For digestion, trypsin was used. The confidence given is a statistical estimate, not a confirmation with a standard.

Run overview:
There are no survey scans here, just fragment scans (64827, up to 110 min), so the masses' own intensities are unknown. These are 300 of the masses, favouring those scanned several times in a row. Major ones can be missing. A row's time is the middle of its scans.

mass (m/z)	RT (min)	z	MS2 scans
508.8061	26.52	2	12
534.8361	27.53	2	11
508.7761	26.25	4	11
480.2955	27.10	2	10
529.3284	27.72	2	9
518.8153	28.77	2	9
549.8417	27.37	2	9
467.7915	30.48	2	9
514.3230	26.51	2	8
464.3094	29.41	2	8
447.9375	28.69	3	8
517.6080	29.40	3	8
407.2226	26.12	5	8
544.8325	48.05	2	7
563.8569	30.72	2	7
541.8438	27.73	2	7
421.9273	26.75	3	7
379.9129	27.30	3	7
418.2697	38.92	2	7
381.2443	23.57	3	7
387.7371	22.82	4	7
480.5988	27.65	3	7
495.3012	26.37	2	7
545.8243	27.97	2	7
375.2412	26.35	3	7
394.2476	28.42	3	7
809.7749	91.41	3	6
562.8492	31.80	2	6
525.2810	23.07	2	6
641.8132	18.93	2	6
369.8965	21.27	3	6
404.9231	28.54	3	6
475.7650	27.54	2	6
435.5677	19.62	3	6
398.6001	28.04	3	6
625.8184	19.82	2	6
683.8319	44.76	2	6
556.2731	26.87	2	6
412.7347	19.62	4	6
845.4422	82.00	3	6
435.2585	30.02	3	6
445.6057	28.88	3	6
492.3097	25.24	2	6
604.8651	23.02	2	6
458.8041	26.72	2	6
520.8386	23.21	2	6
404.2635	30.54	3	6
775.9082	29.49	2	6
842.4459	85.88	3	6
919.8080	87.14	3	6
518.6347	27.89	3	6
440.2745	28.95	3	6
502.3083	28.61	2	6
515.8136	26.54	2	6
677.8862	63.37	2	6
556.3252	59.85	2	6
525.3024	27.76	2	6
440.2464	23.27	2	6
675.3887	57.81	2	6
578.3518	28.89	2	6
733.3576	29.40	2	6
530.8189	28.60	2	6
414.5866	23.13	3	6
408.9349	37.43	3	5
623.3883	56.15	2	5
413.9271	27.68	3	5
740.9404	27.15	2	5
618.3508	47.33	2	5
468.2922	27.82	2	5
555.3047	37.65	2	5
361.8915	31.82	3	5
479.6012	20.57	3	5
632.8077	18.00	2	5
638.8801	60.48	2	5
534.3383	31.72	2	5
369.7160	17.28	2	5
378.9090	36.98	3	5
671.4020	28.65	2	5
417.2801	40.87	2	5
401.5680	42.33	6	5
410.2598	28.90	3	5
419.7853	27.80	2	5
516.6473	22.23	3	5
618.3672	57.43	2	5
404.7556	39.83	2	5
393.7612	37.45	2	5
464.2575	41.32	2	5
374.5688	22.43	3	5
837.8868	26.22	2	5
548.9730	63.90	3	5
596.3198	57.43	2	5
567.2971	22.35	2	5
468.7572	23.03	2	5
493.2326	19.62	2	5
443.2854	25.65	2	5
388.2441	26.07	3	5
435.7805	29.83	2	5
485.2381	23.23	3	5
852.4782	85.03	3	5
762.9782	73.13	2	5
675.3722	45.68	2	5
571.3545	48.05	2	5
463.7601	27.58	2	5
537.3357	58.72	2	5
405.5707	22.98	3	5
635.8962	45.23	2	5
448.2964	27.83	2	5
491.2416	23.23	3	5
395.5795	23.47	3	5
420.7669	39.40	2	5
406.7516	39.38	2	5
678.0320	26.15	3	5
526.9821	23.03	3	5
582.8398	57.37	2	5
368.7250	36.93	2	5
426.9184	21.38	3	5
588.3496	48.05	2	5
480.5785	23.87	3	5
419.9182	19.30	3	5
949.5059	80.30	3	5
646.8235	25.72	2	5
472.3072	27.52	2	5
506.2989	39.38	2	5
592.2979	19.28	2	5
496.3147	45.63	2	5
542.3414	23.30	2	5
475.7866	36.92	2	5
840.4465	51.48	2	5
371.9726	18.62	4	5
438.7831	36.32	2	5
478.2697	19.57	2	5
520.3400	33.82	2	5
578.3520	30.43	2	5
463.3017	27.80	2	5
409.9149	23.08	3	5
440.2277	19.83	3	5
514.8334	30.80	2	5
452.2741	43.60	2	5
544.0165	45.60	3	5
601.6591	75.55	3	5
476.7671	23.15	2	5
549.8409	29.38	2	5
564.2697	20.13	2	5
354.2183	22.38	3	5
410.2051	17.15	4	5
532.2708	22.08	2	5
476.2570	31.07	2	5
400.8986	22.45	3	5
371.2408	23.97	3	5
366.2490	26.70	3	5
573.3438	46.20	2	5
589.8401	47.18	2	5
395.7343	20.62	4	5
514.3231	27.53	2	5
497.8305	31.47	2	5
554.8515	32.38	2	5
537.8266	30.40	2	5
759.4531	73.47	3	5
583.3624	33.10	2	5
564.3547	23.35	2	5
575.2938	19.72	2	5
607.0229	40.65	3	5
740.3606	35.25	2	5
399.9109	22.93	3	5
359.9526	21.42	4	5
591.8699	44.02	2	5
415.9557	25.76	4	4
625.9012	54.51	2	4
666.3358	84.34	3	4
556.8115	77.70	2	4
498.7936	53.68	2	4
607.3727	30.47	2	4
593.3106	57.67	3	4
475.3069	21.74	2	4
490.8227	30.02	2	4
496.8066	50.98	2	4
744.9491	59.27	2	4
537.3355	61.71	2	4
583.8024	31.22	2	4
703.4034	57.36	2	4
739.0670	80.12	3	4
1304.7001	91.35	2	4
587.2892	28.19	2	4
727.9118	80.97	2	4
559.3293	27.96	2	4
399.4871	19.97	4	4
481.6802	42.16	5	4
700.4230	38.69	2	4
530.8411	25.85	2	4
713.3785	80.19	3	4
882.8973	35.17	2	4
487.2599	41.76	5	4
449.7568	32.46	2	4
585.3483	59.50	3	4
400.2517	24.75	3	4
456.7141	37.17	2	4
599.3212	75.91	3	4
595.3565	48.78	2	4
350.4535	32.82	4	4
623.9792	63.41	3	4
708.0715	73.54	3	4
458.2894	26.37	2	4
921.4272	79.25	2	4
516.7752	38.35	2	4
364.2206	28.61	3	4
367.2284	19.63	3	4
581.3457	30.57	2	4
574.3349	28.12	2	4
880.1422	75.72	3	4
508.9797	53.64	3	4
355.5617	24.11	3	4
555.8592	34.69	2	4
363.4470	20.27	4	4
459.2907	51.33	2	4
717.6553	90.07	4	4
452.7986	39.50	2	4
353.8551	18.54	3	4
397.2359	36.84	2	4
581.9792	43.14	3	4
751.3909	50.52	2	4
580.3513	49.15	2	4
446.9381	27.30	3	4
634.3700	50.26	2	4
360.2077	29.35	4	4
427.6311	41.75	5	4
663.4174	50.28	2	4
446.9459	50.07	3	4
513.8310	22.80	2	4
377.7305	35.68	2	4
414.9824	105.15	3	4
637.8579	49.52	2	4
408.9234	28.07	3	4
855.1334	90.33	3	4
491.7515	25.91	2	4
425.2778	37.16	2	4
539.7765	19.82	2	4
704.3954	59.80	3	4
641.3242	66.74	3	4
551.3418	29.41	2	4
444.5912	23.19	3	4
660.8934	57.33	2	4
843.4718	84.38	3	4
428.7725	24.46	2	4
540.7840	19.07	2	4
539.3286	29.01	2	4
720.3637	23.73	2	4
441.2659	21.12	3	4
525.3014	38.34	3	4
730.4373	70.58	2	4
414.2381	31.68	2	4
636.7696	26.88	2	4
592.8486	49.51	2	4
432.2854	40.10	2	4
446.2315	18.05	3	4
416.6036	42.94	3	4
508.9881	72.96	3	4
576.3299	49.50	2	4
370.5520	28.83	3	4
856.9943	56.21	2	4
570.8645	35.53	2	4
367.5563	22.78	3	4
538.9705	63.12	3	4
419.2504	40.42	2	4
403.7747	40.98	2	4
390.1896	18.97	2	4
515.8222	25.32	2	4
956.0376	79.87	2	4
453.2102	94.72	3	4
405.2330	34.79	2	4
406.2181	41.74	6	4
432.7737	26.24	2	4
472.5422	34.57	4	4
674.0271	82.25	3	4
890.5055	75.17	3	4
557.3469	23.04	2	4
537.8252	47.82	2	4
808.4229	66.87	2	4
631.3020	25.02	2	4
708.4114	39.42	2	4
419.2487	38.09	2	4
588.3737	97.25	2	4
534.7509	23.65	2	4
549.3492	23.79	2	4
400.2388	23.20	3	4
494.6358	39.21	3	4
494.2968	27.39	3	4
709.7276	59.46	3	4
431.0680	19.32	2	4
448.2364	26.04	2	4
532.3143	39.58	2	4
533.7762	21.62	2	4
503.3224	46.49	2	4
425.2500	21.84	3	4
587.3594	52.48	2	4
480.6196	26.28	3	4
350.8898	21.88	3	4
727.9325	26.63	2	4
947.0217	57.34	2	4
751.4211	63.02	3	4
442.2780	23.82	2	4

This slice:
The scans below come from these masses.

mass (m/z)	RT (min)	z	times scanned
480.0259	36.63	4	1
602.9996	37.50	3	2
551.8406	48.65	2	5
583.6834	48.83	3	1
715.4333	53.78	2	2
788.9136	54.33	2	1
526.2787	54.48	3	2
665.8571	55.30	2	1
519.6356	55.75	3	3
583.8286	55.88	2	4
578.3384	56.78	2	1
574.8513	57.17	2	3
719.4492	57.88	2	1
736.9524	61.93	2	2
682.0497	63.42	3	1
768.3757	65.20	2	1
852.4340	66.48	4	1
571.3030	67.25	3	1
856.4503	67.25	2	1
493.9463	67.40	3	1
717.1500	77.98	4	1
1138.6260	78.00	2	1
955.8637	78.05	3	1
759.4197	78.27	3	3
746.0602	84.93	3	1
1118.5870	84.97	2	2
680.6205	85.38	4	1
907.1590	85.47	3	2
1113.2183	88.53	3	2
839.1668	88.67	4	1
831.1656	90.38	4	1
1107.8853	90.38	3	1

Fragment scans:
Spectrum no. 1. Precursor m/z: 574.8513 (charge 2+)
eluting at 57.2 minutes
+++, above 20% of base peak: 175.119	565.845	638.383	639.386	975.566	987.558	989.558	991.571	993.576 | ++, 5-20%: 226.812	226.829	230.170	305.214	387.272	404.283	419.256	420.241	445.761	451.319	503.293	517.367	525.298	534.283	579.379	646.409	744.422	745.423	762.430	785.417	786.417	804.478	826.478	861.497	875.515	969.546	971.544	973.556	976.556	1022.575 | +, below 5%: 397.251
Identified fragments: 175.119 y1+ +R, 503.293 y5+, 745.423 y7+ +LE, 404.283 b1+ +(+304.21)-V, 517.367 b2+ +L, 646.409 b3+ +E, 804.478 b5+ +AS, 861.497 b6+ +G, 565.845 precursor-H2O++, 305.214 tag ion
Proposed sequence: (+304.21)-VLEASGLR (80%); or (+304.21)-VLESALGR (10%); or (+304.21)-VIEQTVR (5%)

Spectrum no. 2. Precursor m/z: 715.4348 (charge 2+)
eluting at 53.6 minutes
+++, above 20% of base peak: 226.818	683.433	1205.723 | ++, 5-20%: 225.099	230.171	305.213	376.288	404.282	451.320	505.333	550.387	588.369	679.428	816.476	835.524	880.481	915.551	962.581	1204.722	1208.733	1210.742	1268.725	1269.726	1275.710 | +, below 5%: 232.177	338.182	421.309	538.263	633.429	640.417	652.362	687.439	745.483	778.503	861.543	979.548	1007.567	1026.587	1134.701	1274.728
Identified fragments: 451.320 y1+ +K(+304.21), 550.387 y2+ +V, 679.428 y3+ +E, 778.503 y4+ +V, 1026.587 y6+ +TM(+15.99), 404.282 b1+ +(+304.21)-V, 505.333 b2+ +T, 652.362 b3+ +M(+15.99), 880.481 b5+ +VE, 979.548 b6+ +V, 861.543 y5-CH4SO+, 962.581 y6-CH4SO+, 588.369 b3-CH4SO+, 687.439 b4-CH4SO+, 816.476 b5-CH4SO+, 915.551 b6-CH4SO+, 376.288 a1+, 683.433 precursor-CH4SO++, 305.213 tag ion
Proposed sequence: (+304.21)-VTM(+15.99)VEVK(+304.21) (99%)

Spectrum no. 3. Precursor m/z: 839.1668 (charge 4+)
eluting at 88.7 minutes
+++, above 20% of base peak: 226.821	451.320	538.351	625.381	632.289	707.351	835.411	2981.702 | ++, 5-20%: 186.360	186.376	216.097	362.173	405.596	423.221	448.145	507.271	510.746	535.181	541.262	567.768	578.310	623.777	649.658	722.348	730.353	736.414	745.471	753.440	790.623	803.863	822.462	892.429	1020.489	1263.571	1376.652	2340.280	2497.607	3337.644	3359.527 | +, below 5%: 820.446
Identified fragments: 451.320 y1+ +K(+304.21), 538.351 y2+ +S, 625.381 y3+ +S, 753.440 y4+ +Q, 507.271 b2+ +(+304.21)-DS, 578.310 b3+ +A, 707.351 b4+ +E, 835.411 b5+ +Q, 892.429 b6+ +G, 1020.489 b7+ +Q, 1263.571 b9+ +NE, 1376.652 b10+ +I, 736.414 y4-NH3+, 822.462 y5-H2O+, 216.097 int(SQ), 362.173 int(ITM(+15.99))
Proposed sequence: (+304.21)-DSAEQGQNEITM(+15.99)LISSM(+15.99)NDISQSSK(+304.21) (99%)

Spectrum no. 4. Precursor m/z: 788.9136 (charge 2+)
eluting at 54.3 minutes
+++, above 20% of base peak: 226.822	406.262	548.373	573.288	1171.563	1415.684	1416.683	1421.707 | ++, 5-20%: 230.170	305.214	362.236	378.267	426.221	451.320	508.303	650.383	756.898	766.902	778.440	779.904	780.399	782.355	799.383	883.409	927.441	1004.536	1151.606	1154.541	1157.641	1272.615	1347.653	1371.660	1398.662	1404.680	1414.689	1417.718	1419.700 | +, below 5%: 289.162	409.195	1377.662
Identified fragments: 289.162 y2+ +NR, 426.221 y3+ +H, 573.288 y4+ +F, 799.383 y6+ +PE, 927.441 y8+ +GA, 1171.563 y10+ +PF, 406.262 b1+ +(+304.21)-T, 650.383 b3+ +PF, 778.440 b5+ +GA, 1004.536 b7+ +PE, 1151.606 b8+ +F, 409.195 y3-NH3+, 782.355 y6-NH3+, 1154.541 y10-NH3+, 378.267 a1+, 779.904 precursor-H2O++, 780.399 precursor-NH3++, 305.214 tag ion
Proposed sequence: (+304.21)-TPFGAPEFHNR (99%)

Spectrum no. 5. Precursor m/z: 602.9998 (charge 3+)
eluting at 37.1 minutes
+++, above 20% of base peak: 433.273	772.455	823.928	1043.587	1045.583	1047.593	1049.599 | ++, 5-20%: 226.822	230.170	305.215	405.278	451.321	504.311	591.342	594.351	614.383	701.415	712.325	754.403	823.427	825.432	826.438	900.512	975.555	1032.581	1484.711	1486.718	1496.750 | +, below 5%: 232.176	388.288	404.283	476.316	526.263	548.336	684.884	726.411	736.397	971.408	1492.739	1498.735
Identified fragments: 526.263 y4+, 712.325 y6+ +GE, 971.408 y9+ +GSD, 404.283 b1+ +(+304.21)-V, 548.336 b5++, 684.884 b8++ +GES, 305.215 tag ion
Proposed sequence: (+304.21)-VK(+304.21)GSDGESYTR (90%)

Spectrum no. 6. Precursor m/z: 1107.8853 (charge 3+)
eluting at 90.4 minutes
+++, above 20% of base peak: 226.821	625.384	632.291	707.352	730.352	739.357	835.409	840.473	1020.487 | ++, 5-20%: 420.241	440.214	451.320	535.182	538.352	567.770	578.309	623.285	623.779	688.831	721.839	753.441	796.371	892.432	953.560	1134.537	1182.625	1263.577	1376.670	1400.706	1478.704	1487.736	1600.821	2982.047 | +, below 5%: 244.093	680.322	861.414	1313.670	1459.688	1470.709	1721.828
Compared with scan 3, the neutral mass is about 32.00 Da lighter. Recurring here: scan 3's b6+, b7+, b9+, b10+, y1+, y2+, y3+ and y4+.
Identified fragments: 451.320 y1+ +K(+304.21), 538.352 y2+ +S, 625.384 y3+ +S, 753.441 y4+ +Q, 840.473 y5+ +S, 953.560 y6+ +I, 1182.625 y8+ +ND, 1313.670 y9+ +M, 1400.706 y10+ +S, 1487.736 y11+ +S, 1600.821 y12+ +I, 420.241 b1+ +(+304.21)-D, 578.309 b3+ +SA, 707.352 b4+ +E, 835.409 b5+ +Q, 892.432 b6+ +G, 1020.487 b7+ +Q, 1134.537 b8+ +N, 1263.577 b9+ +E, 1376.670 b10+ +I, 1721.828 b13+ +TML, 1470.709 y11-NH3+, 1459.688 b11-H2O+, 244.093 int(NE)
Proposed sequence: (+304.21)-DSAEQGQNEITMLISSMNDISQSSK(+304.21) (99%)

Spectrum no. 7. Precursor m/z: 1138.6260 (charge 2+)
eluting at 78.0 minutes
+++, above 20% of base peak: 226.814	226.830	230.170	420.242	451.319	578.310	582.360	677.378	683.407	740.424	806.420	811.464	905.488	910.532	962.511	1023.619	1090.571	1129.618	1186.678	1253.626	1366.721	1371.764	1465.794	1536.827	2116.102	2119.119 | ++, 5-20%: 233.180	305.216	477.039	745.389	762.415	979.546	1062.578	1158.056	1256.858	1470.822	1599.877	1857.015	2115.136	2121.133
Identified fragments: 451.319 y1+ +K(+304.21), 582.360 y2+ +M, 683.407 y3+ +T, 740.424 y4+ +G, 811.464 y5+ +A, 910.532 y6+ +V, 1023.619 y7+ +I, 1186.678 y8+ +Y, 1371.764 y10+ +GQ, 1470.822 y11+ +V, 1599.877 y12+ +E, 1857.015 y15+ +GTV, 420.242 b1+ +(+304.21)-D, 578.310 b3+ +GT, 677.378 b4+ +V, 806.420 b5+ +E, 905.488 b6+ +V, 962.511 b7+ +G, 1090.571 b8+ +Q, 1253.626 b9+ +Y, 1366.721 b10+ +I, 1465.794 b11+ +V, 1536.827 b12+ +A, 1062.578 a8+, 1129.618 precursor-H2O++, 305.216 tag ion
Proposed sequence: (+304.21)-DGTVEVGQYIVAGTMK(+304.21) (99%)

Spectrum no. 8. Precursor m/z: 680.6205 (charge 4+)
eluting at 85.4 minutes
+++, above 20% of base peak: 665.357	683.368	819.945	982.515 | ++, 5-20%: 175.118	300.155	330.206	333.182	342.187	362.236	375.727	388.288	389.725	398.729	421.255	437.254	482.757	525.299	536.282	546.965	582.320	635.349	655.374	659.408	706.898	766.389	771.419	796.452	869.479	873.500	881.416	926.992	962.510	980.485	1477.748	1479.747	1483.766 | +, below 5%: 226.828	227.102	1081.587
Identified fragments: 175.118 y1+ +R, 421.255 y3+ +VF, 536.282 y4+ +D, 635.349 y5+ +V, 766.389 y6+ +M, 881.416 y7+ +D, 980.485 y8+ +V, 706.898 y9++ +K(+304.21), 771.419 y10++ +E, 819.945 y11++ +P, 546.965 y11+++, 869.479 y12++ +V, 926.992 y13++ +D, 962.510 y14++ +A, 362.236 b1+ +(+304.21)-G, 525.299 b2+ +Y, 582.320 b3+ +G, 683.368 b4+ +T, 796.452 b5+ +L, 982.515 b7+ +AD, 1081.587 b8+ +V, 665.357 b4-H2O+, 655.374 a4+, 227.102 int(PE), 300.155 int(LAD), 659.408 int(PEK(+304.21)), 873.500 int(PEK(+304.21)VD)
Proposed sequence: (+304.21)-GYGTLADVPEK(+304.21)VDMVDVFR (99%)

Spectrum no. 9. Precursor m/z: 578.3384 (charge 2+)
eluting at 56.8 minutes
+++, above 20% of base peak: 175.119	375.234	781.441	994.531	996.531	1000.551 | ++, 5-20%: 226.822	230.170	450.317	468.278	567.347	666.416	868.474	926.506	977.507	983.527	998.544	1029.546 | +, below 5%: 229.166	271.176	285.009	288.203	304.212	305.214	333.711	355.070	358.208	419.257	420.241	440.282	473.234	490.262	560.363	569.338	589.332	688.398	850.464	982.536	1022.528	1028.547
Identified fragments: 175.119 y1+ +R, 288.203 y2+ +L, 375.234 y3+ +S, 490.262 y4+ +D, 589.332 y5+ +V, 688.398 y6+ +V, 468.278 b1+ +(+304.21)-Y, 567.347 b2+ +V, 666.416 b3+ +V, 781.441 b4+ +D, 868.474 b5+ +S, 271.176 y2-NH3+, 358.208 y3-NH3+, 473.234 y4-NH3+, 850.464 b5-H2O+, 440.282 a1+, 569.338 precursor-H2O++, 305.214 tag ion
Proposed sequence: (+304.21)-YVVDSLR (99%)

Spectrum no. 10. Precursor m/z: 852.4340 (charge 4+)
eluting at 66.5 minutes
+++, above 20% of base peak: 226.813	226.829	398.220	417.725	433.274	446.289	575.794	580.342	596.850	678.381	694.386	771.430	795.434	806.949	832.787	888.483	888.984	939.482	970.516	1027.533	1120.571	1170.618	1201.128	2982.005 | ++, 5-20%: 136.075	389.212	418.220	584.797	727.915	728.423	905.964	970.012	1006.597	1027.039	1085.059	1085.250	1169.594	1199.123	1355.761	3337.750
Identified fragments: 446.289 y5++, 1006.597 y6+ +D, 596.850 y8++ +SV, 1355.761 y9+ +Y, 678.381 y9++, 727.915 y10++ +V, 771.430 y11++ +S, 806.949 y12++ +A, 888.483 y13++ +Y, 970.012 y14++ +Y, 1027.039 y15++ +N, 433.274 b1+ +(+304.21)-Q, 580.342 b2+ +F, 694.386 b3+ +N, 795.434 b4+ +T, 939.482 b6+ +GS, 136.075 immonium Y, 728.423 y10++ iso1, 888.984 y13++ iso1, 1027.533 y15++ iso1
Proposed sequence: (+304.21)-QFNTGSQTADNYYASVYSVDQGVK(+304.21)R (99%)

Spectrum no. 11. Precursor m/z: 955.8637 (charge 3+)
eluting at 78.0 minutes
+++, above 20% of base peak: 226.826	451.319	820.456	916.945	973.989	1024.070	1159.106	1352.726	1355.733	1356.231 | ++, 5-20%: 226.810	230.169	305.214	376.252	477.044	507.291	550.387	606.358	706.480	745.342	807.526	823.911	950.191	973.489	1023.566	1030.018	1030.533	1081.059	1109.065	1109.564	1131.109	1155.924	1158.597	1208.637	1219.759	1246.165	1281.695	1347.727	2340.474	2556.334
Identified fragments: 451.319 y1+ +K(+304.21), 550.387 y2+ +V, 706.480 y4+ +GV, 807.526 y5+ +T, 1219.759 y9+, 1023.566 y15++, 376.252 b1+ +(+304.21)-A, 507.291 b2+ +M, 606.358 b3+ +V, 820.456 b5+ +VD, 823.911 b11++, 916.945 b13++ +GE, 973.489 b14++ +I, 1030.018 b15++ +I, 1109.065 b17++ +TG, 1158.597 b18++ +V, 950.191 precursor-NH3+++, 305.214 tag ion, 973.989 b14++ iso1, 1024.070 y15++ iso1, 1109.564 b17++ iso1
Proposed sequence: (+304.21)-AMVVDQFREHEGEIITGVVK(+304.21) (99%)

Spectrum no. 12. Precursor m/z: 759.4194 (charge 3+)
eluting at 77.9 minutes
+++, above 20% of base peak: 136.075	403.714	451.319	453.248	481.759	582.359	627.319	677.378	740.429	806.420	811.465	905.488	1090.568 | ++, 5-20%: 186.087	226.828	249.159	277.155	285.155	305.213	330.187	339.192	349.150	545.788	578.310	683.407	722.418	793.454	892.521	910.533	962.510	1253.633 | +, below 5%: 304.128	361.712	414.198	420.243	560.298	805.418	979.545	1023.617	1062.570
The same neutral mass as scan 7, in a different charge state and at about the same time. Shared peaks include scan 7's b9+, y1+, y2+, y3+, y4+, y5+, y6+ and y7+.
Identified fragments: 451.319 y1+ +K(+304.21), 582.359 y2+ +M, 683.407 y3+ +T, 740.429 y4+ +G, 811.465 y5+ +A, 910.533 y6+ +V, 1023.617 y7+ +I, 420.243 b1+ +(+304.21)-D, 578.310 b3+ +GT, 677.378 b4+ +V, 806.420 b5+ +E, 905.488 b6+ +V, 962.510 b7+ +G, 1090.568 b8+ +Q, 1253.633 b9+ +Y, 722.418 y4-H2O+, 361.712 y4-H2O++, 793.454 y5-H2O+, 892.521 y6-H2O+, 560.298 b3-H2O+, 1062.570 a8+, 186.087 int(GQ), 249.159 int(YI-CO), 277.155 int(YI), 285.155 int(VGQ), 349.150 int(GQY), 414.198 int(EVGQ), 136.075 immonium Y, 305.213 tag ion
Proposed sequence: (+304.21)-DGTVEVGQYIVAGTMK(+304.21) (99%)

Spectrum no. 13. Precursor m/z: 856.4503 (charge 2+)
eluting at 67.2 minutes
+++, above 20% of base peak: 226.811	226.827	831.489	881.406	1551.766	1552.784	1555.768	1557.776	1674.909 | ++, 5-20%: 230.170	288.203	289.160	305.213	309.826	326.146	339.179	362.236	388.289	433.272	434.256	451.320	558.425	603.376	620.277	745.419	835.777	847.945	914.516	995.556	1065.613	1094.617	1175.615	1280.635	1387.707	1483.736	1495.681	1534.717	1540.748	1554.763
Identified fragments: 289.160 y2+ +NR, 881.406 y7+, 362.236 b1+ +(+304.21)-G, 433.272 b2+ +A, 603.376 b4+ +GL, 831.489 b6+ +LD, 847.945 precursor-NH3++, 305.213 tag ion
Proposed sequence: (+304.21)-GAGLLDYVNSENR (90%)

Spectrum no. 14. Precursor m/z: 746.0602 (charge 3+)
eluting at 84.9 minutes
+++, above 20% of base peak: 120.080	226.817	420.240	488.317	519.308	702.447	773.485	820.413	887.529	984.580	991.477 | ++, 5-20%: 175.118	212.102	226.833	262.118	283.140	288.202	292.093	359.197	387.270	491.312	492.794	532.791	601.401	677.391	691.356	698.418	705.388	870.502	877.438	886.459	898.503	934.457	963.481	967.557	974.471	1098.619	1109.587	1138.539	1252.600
Identified fragments: 175.118 y1+ +R, 288.202 y2+ +L, 387.270 y3+ +V, 488.317 y4+ +T, 601.401 y5+ +L, 702.447 y6+ +T, 773.485 y7+ +A, 887.529 y8+ +N, 984.580 y9+ +P, 492.794 y9++, 1098.619 y10+ +N, 420.240 b1+ +(+304.21)-D, 519.308 b2+ +V, 705.388 b3+ +W, 820.413 b4+ +D, 877.438 b5+ +G, 934.457 b6+ +G, 991.477 b7+ +G, 1138.539 b8+ +F, 870.502 y8-NH3+, 967.557 y9-NH3+, 491.312 a2+, 677.391 a3+, 963.481 a7+, 212.102 int(NP), 262.118 int(FN), 283.140 int(PNA), 120.080 immonium F
Proposed sequence: (+304.21)-DVWDGGGFNPNATLTVLR (99%)

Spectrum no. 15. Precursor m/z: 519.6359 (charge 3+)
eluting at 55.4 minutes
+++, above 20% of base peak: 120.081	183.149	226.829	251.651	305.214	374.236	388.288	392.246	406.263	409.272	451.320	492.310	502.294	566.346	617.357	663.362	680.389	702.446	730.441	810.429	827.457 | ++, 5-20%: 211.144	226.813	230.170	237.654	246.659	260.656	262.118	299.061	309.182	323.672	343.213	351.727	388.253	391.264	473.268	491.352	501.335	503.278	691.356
Identified fragments: 451.320 y1+ +K(+304.21), 566.346 y2+ +D, 680.389 y3+ +N, 827.457 y4+ +F, 392.246 b1+ +(+304.21)-S, 617.357 b3+ +QP, 730.441 b4+ +I, 663.362 y3-NH3+, 810.429 y4-NH3+, 502.294 b2-H2O+, 503.278 b2-NH3+, 492.310 a2+, 702.446 a4+, 183.149 int(PI-CO), 211.144 int(PI), 262.118 int(FN), 120.081 immonium F, 305.214 tag ion
Proposed sequence: (+304.21)-SQPIFNDK(+304.21) (99%)

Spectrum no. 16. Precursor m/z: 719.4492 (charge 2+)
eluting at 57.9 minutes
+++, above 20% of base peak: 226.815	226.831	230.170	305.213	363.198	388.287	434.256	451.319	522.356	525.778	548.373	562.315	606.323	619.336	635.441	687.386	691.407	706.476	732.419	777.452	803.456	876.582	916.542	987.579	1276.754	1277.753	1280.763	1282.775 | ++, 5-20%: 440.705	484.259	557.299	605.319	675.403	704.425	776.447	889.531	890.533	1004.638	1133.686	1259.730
Identified fragments: 451.319 y1+ +K(+304.21), 522.356 y2+ +A, 635.441 y3+ +L, 706.476 y4+ +A, 876.582 y6+ +GL, 1004.638 y7+ +Q, 434.256 b1+ +(+304.21)-E, 562.315 b2+ +Q, 619.336 b3+ +G, 732.419 b4+ +L, 803.456 b5+ +A, 916.542 b6+ +L, 987.579 b7+ +A, 704.425 a4+, 305.213 tag ion
Proposed sequence: (+304.21)-EQGLALAK(+304.21) (99%)

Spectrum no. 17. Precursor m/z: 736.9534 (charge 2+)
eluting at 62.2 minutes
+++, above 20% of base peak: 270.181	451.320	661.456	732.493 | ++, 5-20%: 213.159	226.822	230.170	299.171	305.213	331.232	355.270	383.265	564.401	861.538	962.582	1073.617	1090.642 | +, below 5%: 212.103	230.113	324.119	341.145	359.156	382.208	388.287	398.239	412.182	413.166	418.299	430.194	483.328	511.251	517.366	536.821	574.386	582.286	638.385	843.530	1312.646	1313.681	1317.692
Identified fragments: 451.320 y1+ +K(+304.21), 564.401 y2+ +L, 661.456 y3+ +P, 732.493 y4+ +A, 861.538 y5+ +E, 962.582 y6+ +T, 1090.642 y7+ +Q, 213.159 b2+ +IV, 270.181 b3+ +G, 383.265 b4+ +L, 843.530 y5-H2O+, 1073.617 y7-NH3+, 536.821 y7-H2O++, 355.270 a4+, 212.103 int(QT-H2O), 230.113 int(QT), 299.171 int(GLQ), 341.145 int(QTE-H2O), 359.156 int(QTE), 398.239 int(VGLQ), 430.194 int(QTEA), 305.213 tag ion
Proposed sequence: IVGLQTEAPLK(+304.21) (99%)

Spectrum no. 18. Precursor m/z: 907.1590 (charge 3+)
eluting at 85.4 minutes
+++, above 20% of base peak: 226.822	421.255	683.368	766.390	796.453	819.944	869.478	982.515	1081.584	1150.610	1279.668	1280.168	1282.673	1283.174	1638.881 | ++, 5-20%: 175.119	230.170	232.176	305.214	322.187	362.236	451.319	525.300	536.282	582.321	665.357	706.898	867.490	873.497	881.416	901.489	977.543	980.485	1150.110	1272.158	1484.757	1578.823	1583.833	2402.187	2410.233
The same neutral mass as scan 8, at another charge and at about the same time. The peaks in common include that scan's y3+, y4+, y6+, y7+, y8+, y9++, y11++ and y12++.
Identified fragments: 175.119 y1+ +R, 322.187 y2+ +F, 421.255 y3+ +V, 536.282 y4+ +D, 766.390 y6+ +MV, 881.416 y7+ +D, 980.485 y8+ +V, 706.898 y9++ +K(+304.21), 1638.881 y11+ +PE, 819.944 y11++, 869.478 y12++ +V, 362.236 b1+ +(+304.21)-G, 525.300 b2+ +Y, 582.321 b3+ +G, 683.368 b4+ +T, 796.453 b5+ +L, 867.490 b6+ +A, 982.515 b7+ +D, 1081.584 b8+ +V, 977.543 b13++, 1150.110 b16++ +MVD, 665.357 b4-H2O+, 901.489 precursor-NH3+++, 873.497 int(PEK(+304.21)VD), 305.214 tag ion, 1150.610 b16++ iso1
Proposed sequence: (+304.21)-GYGTLADVPEK(+304.21)VDMVDVFR (99%)

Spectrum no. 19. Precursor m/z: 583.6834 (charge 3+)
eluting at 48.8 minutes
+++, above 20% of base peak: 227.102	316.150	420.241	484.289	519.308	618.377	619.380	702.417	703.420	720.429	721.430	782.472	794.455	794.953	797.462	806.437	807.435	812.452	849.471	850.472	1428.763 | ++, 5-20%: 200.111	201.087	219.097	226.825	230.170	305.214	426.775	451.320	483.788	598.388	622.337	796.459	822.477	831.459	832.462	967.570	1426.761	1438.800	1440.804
Identified fragments: 451.320 y1+ +K(+304.21), 598.388 y2+ +F, 782.472 y4+ +PS, 426.775 b2++ +(+304.21)-K(+304.21)D, 967.570 b3+ +D, 484.289 b3++, 305.214 tag ion
Proposed sequence: (+304.21)-K(+304.21)DDPSFK(+304.21) (90%)

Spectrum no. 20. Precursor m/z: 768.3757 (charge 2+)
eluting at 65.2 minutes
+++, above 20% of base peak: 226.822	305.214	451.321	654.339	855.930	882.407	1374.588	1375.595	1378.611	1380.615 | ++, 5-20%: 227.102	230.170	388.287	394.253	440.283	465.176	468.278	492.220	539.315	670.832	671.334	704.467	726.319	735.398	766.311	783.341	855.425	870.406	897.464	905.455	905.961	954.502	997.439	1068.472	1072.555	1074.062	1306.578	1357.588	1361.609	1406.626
Identified fragments: 492.220 y4+, 726.319 y6+ +SF, 783.341 y7+ +G, 882.407 y8+ +V, 997.439 y9+ +D, 1068.472 y10+ +A, 468.278 b1+ +(+304.21)-Y, 539.315 b2+ +A, 654.339 b3+ +D, 897.464 b6+ +VGS, 766.311 y7-NH3+, 735.398 b4-H2O+, 440.283 a1+, 465.176 int(FD(-18.01)YG), 305.214 tag ion
Proposed sequence: (+304.21)-YADVGSFD(-18.01)YGR (85%)

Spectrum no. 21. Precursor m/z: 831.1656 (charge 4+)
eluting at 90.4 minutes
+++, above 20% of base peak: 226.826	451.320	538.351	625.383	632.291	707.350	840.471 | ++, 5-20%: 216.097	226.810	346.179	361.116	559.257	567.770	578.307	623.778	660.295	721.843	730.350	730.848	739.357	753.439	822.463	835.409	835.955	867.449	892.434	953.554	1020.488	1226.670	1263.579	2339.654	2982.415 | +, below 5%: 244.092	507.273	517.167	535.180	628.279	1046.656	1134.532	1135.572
Same neutral mass as scan 6, in a different charge state and at about the same time. Recurring here: scan 6's b8+, b9+, y1+, y2+, y3+, y4+, y5+ and y6+.
Identified fragments: 451.320 y1+ +K(+304.21), 538.351 y2+ +S, 625.383 y3+ +S, 753.439 y4+ +Q, 840.471 y5+ +S, 953.554 y6+ +I, 507.273 b2+ +(+304.21)-DS, 578.307 b3+ +A, 707.350 b4+ +E, 835.409 b5+ +Q, 892.434 b6+ +G, 1020.488 b7+ +Q, 1134.532 b8+ +N, 1263.579 b9+ +E, 822.463 y5-H2O+, 216.097 int(SQ), 244.092 int(NE), 346.179 int(ITM), 361.116 int(MND)
Proposed sequence: (+304.21)-DSAEQGQNEITMLISSMNDISQSSK(+304.21) (99%)

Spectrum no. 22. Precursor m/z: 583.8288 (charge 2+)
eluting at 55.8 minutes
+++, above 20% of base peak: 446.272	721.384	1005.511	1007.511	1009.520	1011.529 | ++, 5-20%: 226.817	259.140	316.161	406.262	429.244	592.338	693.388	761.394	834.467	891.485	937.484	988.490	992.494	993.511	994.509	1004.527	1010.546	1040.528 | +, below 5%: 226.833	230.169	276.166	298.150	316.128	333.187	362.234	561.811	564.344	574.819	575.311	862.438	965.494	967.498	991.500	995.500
Identified fragments: 276.166 y2+ +TR, 333.187 y3+ +G, 446.272 y4+ +L, 575.311 y5+ +E, 761.394 y6+ +W, 406.262 b1+ +(+304.21)-T, 592.338 b2+ +W, 721.384 b3+ +E, 834.467 b4+ +L, 891.485 b5+ +G, 259.140 y2-NH3+, 316.161 y3-NH3+, 429.244 y4-NH3+, 564.344 a2+, 693.388 a3+, 574.819 precursor-H2O++
Proposed sequence: (+304.21)-TWELGTR (99%)

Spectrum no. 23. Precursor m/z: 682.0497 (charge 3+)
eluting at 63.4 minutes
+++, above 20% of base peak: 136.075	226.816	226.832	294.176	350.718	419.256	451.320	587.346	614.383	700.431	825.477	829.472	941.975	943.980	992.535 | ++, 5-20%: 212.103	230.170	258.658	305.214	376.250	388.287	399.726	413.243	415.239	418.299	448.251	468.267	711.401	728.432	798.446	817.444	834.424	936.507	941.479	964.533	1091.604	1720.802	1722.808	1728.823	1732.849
Identified fragments: 451.320 y1+ +K(+304.21), 614.383 y2+ +Y, 728.432 y3+ +N, 825.477 y4+ +P, 413.243 y4++, 419.256 b1+ +(+304.21)-N, 587.346 b3+ +PA, 700.431 b4+ +I, 829.472 b5+ +E, 992.535 b6+ +Y, 1091.604 b7+ +V, 711.401 y3-NH3+, 936.507 y5-NH3+, 212.103 int(PN), 136.075 immonium Y, 305.214 tag ion
Proposed sequence: (+304.21)-NPAIEYVQPNYK(+304.21) (99%)

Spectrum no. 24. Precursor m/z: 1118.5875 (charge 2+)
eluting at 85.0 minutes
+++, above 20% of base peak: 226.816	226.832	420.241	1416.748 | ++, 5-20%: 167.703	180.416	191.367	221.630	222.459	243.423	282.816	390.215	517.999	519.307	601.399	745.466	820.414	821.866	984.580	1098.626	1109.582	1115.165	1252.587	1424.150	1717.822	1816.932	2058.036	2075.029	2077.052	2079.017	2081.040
Same neutral mass as scan 14, at another charge and at about the same time. Recurring here: scan 14's b1+, b2+, b4+, y5+, y9+ and y10+.
Identified fragments: 601.399 y5+, 984.580 y9+, 1098.626 y10+ +N, 1416.748 y14+, 1816.932 y17+ +VWD, 420.241 b1+ +(+304.21)-D, 519.307 b2+ +V, 820.414 b4+ +WD, 1252.587 b9+, 1109.582 precursor-H2O++
Proposed sequence: (+304.21)-DVWDGGGFNPNATLTVLR (90%)

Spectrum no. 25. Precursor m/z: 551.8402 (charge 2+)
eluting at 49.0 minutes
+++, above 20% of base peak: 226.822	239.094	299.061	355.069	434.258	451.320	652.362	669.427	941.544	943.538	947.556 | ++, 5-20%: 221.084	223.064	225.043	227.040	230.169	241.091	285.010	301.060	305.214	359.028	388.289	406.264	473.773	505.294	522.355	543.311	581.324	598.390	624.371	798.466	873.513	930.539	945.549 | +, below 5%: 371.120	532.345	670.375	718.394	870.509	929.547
Identified fragments: none
Proposed sequence: unknown

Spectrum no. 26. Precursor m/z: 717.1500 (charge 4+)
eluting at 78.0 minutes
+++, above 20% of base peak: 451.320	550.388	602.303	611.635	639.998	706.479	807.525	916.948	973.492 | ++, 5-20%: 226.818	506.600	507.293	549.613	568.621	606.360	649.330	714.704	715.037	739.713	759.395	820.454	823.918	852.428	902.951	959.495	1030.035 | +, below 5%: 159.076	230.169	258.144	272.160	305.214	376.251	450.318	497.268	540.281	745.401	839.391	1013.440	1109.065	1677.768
The same neutral mass as scan 11, in a different charge state and at about the same time. The peaks in common include that scan's b13++, b14++, b15++, b17++, y1+, y2+, y4+ and y5+.
Identified fragments: 451.320 y1+ +K(+304.21), 550.388 y2+ +V, 706.479 y4+ +GV, 807.525 y5+ +T, 376.251 b1+ +(+304.21)-A, 507.293 b2+ +M, 606.360 b3+ +V, 820.454 b5+ +VD, 759.395 b10++, 506.600 b10+++, 823.918 b11++ +E, 549.613 b11+++, 852.428 b12++ +G, 568.621 b12+++, 916.948 b13++ +E, 611.635 b13+++, 973.492 b14++ +I, 649.330 b14+++, 1030.035 b15++ +I, 1109.065 b17++ +TG, 739.713 b17+++, 159.076 int(TG), 258.144 int(TGV), 272.160 int(ITG), 305.214 tag ion
Proposed sequence: (+304.21)-AMVVDQFREHEGEIITGVVK(+304.21) (99%)

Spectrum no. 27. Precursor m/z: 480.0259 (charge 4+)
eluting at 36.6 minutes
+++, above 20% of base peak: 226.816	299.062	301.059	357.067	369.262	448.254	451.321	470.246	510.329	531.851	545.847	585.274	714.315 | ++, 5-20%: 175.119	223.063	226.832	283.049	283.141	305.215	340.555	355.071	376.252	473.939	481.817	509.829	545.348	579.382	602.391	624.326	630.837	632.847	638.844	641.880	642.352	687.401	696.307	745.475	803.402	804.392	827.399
Identified fragments: 175.119 y1+ +R, 470.246 y4+ +GTH, 585.274 y5+ +D, 714.315 y6+ +E, 827.399 y7+ +L, 369.262 b1++ +(+304.21)-K(+304.21), 481.817 b3++ +PQ, 510.329 b4++ +G, 545.847 b5++ +A, 602.391 b6++ +L, 696.307 y6-H2O+, 283.141 int(PQG), 305.215 tag ion
Proposed sequence: (+304.21)-K(+304.21)PQGALEDGTHR (99%)

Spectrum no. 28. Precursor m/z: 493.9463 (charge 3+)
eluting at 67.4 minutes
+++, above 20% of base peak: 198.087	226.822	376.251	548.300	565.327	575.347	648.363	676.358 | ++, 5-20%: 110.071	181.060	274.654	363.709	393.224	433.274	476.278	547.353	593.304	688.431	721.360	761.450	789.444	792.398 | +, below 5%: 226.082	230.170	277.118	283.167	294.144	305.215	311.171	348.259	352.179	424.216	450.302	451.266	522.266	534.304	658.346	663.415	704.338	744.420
Identified fragments: 393.224 y3+ +AFR, 522.266 y4+ +E, 593.304 y5+ +A, 721.360 y6+ +Q, 792.398 y7+ +A, 476.278 b2+ +(+304.21)-GN, 575.347 b3+ +V, 688.431 b4+ +L, 704.338 y6-NH3+, 352.179 y6-H2O++, 547.353 a3+, 305.215 tag ion
Proposed sequence: (+304.21)-GNVLAQAEAFR (99%)

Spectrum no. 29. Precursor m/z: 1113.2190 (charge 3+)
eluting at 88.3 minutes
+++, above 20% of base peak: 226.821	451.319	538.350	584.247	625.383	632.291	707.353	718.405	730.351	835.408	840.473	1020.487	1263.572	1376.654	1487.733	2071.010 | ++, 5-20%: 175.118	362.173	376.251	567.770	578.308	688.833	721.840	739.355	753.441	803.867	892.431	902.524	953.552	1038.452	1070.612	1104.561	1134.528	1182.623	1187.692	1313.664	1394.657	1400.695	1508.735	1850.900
Against scan 3, this peptide measures about 16.00 Da lighter. Shared peaks include scan 3's b6+, b7+, b9+, b10+, y1+, y2+, y3+ and y4+.
Identified fragments: 451.319 y1+ +K(+304.21), 538.350 y2+ +S, 625.383 y3+ +S, 753.441 y4+ +Q, 840.473 y5+ +S, 953.552 y6+ +I, 1182.623 y8+ +ND, 1313.664 y9+ +M, 1400.695 y10+ +S, 1487.733 y11+ +S, 578.308 b3+ +(+304.21)-DSA, 707.353 b4+ +E, 835.408 b5+ +Q, 892.431 b6+ +G, 1020.487 b7+ +Q, 1134.528 b8+ +N, 1263.572 b9+ +E, 1376.654 b10+ +I, 1850.900 b14+, 362.173 int(ITM(+15.99))
Proposed sequence: (+304.21)-DSAEQGQNEITM(+15.99)LISSMNDISQSSK(+304.21) (99%)
Probably mixed in: (+304.21)-ANLDLASVVPELDMYDR/2 at m/z 1113.08, with 175.118 y1+, 584.247 y4+, 718.405 b4+, 902.524 b6+, 1038.452 y8+, 1187.692 b9+, 1394.657 y12+

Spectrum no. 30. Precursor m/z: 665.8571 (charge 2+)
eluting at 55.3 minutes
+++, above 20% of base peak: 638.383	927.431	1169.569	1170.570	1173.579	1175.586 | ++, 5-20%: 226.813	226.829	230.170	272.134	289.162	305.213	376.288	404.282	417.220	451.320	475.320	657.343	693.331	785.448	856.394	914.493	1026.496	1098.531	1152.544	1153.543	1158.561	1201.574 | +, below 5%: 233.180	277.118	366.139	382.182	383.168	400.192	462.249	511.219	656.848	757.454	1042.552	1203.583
Identified fragments: 289.162 y2+ +NR, 417.220 y3+ +Q, 693.331 y5+ +FE, 856.394 y6+ +Y, 927.431 y7+ +A, 404.282 b1+ +(+304.21)-V, 475.320 b2+ +A, 638.383 b3+ +Y, 785.448 b4+ +F, 914.493 b5+ +E, 1042.552 b6+ +Q, 272.134 y2-NH3+, 400.192 y3-NH3+, 376.288 a1+, 757.454 a4+, 656.848 precursor-H2O++, 657.343 precursor-NH3++, 511.219 int(AYFE), 305.213 tag ion
Proposed sequence: (+304.21)-VAYFEQNR (99%)

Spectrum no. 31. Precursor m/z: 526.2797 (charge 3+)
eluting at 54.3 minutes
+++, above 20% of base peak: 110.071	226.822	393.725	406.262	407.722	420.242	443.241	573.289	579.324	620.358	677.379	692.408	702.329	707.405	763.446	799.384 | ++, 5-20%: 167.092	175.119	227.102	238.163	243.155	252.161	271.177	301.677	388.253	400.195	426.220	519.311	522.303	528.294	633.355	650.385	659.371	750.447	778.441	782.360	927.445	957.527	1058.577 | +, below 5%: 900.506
Same neutral mass as scan 4, in a different charge state and at about the same time. Recurring here: that scan's b1+, b3+, b5+, y3+, y4+, y6+ and y8+.
Identified fragments: 175.119 y1+ +R, 426.220 y3+ +HN, 573.289 y4+ +F, 702.329 y5+ +E, 799.384 y6+ +P, 400.195 y6++, 927.445 y8+ +GA, 406.262 b1+ +(+304.21)-T, 650.385 b3+ +PF, 707.405 b4+ +G, 778.441 b5+ +A, 782.360 y6-NH3+, 750.447 a5+, 110.071 immonium H
Proposed sequence: (+304.21)-TPFGAPEFHNR (99%)

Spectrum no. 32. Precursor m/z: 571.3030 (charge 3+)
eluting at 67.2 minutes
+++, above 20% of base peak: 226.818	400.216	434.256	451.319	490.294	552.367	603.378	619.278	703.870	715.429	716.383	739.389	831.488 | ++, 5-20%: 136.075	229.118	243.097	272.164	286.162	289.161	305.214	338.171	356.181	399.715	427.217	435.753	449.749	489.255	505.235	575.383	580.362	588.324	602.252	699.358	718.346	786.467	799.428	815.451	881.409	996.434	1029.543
The same neutral mass as scan 13, in a different charge state and at about the same time. The peaks in common include scan 13's b4+, b6+, y2+ and y7+.
Identified fragments: 289.161 y2+ +NR, 505.235 y4+ +SE, 619.278 y5+ +N, 718.346 y6+ +V, 881.409 y7+ +Y, 996.434 y8+ +D, 490.294 b3+ +(+304.21)-GAG, 603.378 b4+ +L, 831.488 b6+ +LD, 602.252 y5-NH3+, 575.383 a4+, 136.075 immonium Y, 305.214 tag ion
Proposed sequence: (+304.21)-GAGLLDYVNSENR (99%)
Probably mixed in: (+304.21)-EHLDVVQVWAGR/3 at m/z 571.65, with 489.255 y4+, 588.324 y5+, 716.383 y6+, 799.428 b4+, 815.451 y7+, 1029.543 y9+

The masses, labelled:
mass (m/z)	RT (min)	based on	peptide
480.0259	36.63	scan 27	(+304.21)-K(+304.21)PQGALEDGTHR
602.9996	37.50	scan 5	(+304.21)-VK(+304.21)GSDGESYTR
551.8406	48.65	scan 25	unlabelled
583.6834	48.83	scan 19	(+304.21)-K(+304.21)DDPSFK(+304.21)
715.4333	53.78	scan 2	(+304.21)-VTM(+15.99)VEVK(+304.21)
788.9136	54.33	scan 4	(+304.21)-TPFGAPEFHNR
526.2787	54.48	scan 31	(+304.21)-TPFGAPEFHNR
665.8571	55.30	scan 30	(+304.21)-VAYFEQNR
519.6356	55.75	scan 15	(+304.21)-SQPIFNDK(+304.21)
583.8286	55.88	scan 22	(+304.21)-TWELGTR
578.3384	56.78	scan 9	(+304.21)-YVVDSLR
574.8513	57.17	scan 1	(+304.21)-VLEASGLR (uncertain)
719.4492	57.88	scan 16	(+304.21)-EQGLALAK(+304.21)
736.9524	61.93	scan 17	IVGLQTEAPLK(+304.21)
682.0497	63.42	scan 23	(+304.21)-NPAIEYVQPNYK(+304.21)
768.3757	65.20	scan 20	(+304.21)-YADVGSFD(-18.01)YGR
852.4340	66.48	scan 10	(+304.21)-QFNTGSQTADNYYASVYSVDQGVK(+304.21)R
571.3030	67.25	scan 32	(+304.21)-GAGLLDYVNSENR
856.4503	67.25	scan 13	(+304.21)-GAGLLDYVNSENR
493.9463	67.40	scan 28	(+304.21)-GNVLAQAEAFR
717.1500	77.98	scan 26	(+304.21)-AMVVDQFREHEGEIITGVVK(+304.21)
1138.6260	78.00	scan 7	(+304.21)-DGTVEVGQYIVAGTMK(+304.21)
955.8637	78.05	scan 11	(+304.21)-AMVVDQFREHEGEIITGVVK(+304.21)
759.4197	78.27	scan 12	(+304.21)-DGTVEVGQYIVAGTMK(+304.21)
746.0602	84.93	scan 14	(+304.21)-DVWDGGGFNPNATLTVLR
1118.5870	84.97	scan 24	(+304.21)-DVWDGGGFNPNATLTVLR
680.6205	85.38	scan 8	(+304.21)-GYGTLADVPEK(+304.21)VDMVDVFR
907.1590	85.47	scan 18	(+304.21)-GYGTLADVPEK(+304.21)VDMVDVFR
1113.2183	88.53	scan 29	(+304.21)-DSAEQGQNEITM(+15.99)LISSMNDISQSSK(+304.21)
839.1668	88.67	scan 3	(+304.21)-DSAEQGQNEITM(+15.99)LISSM(+15.99)NDISQSSK(+304.21)
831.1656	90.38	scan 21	(+304.21)-DSAEQGQNEITMLISSMNDISQSSK(+304.21)
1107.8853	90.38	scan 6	(+304.21)-DSAEQGQNEITMLISSMNDISQSSK(+304.21)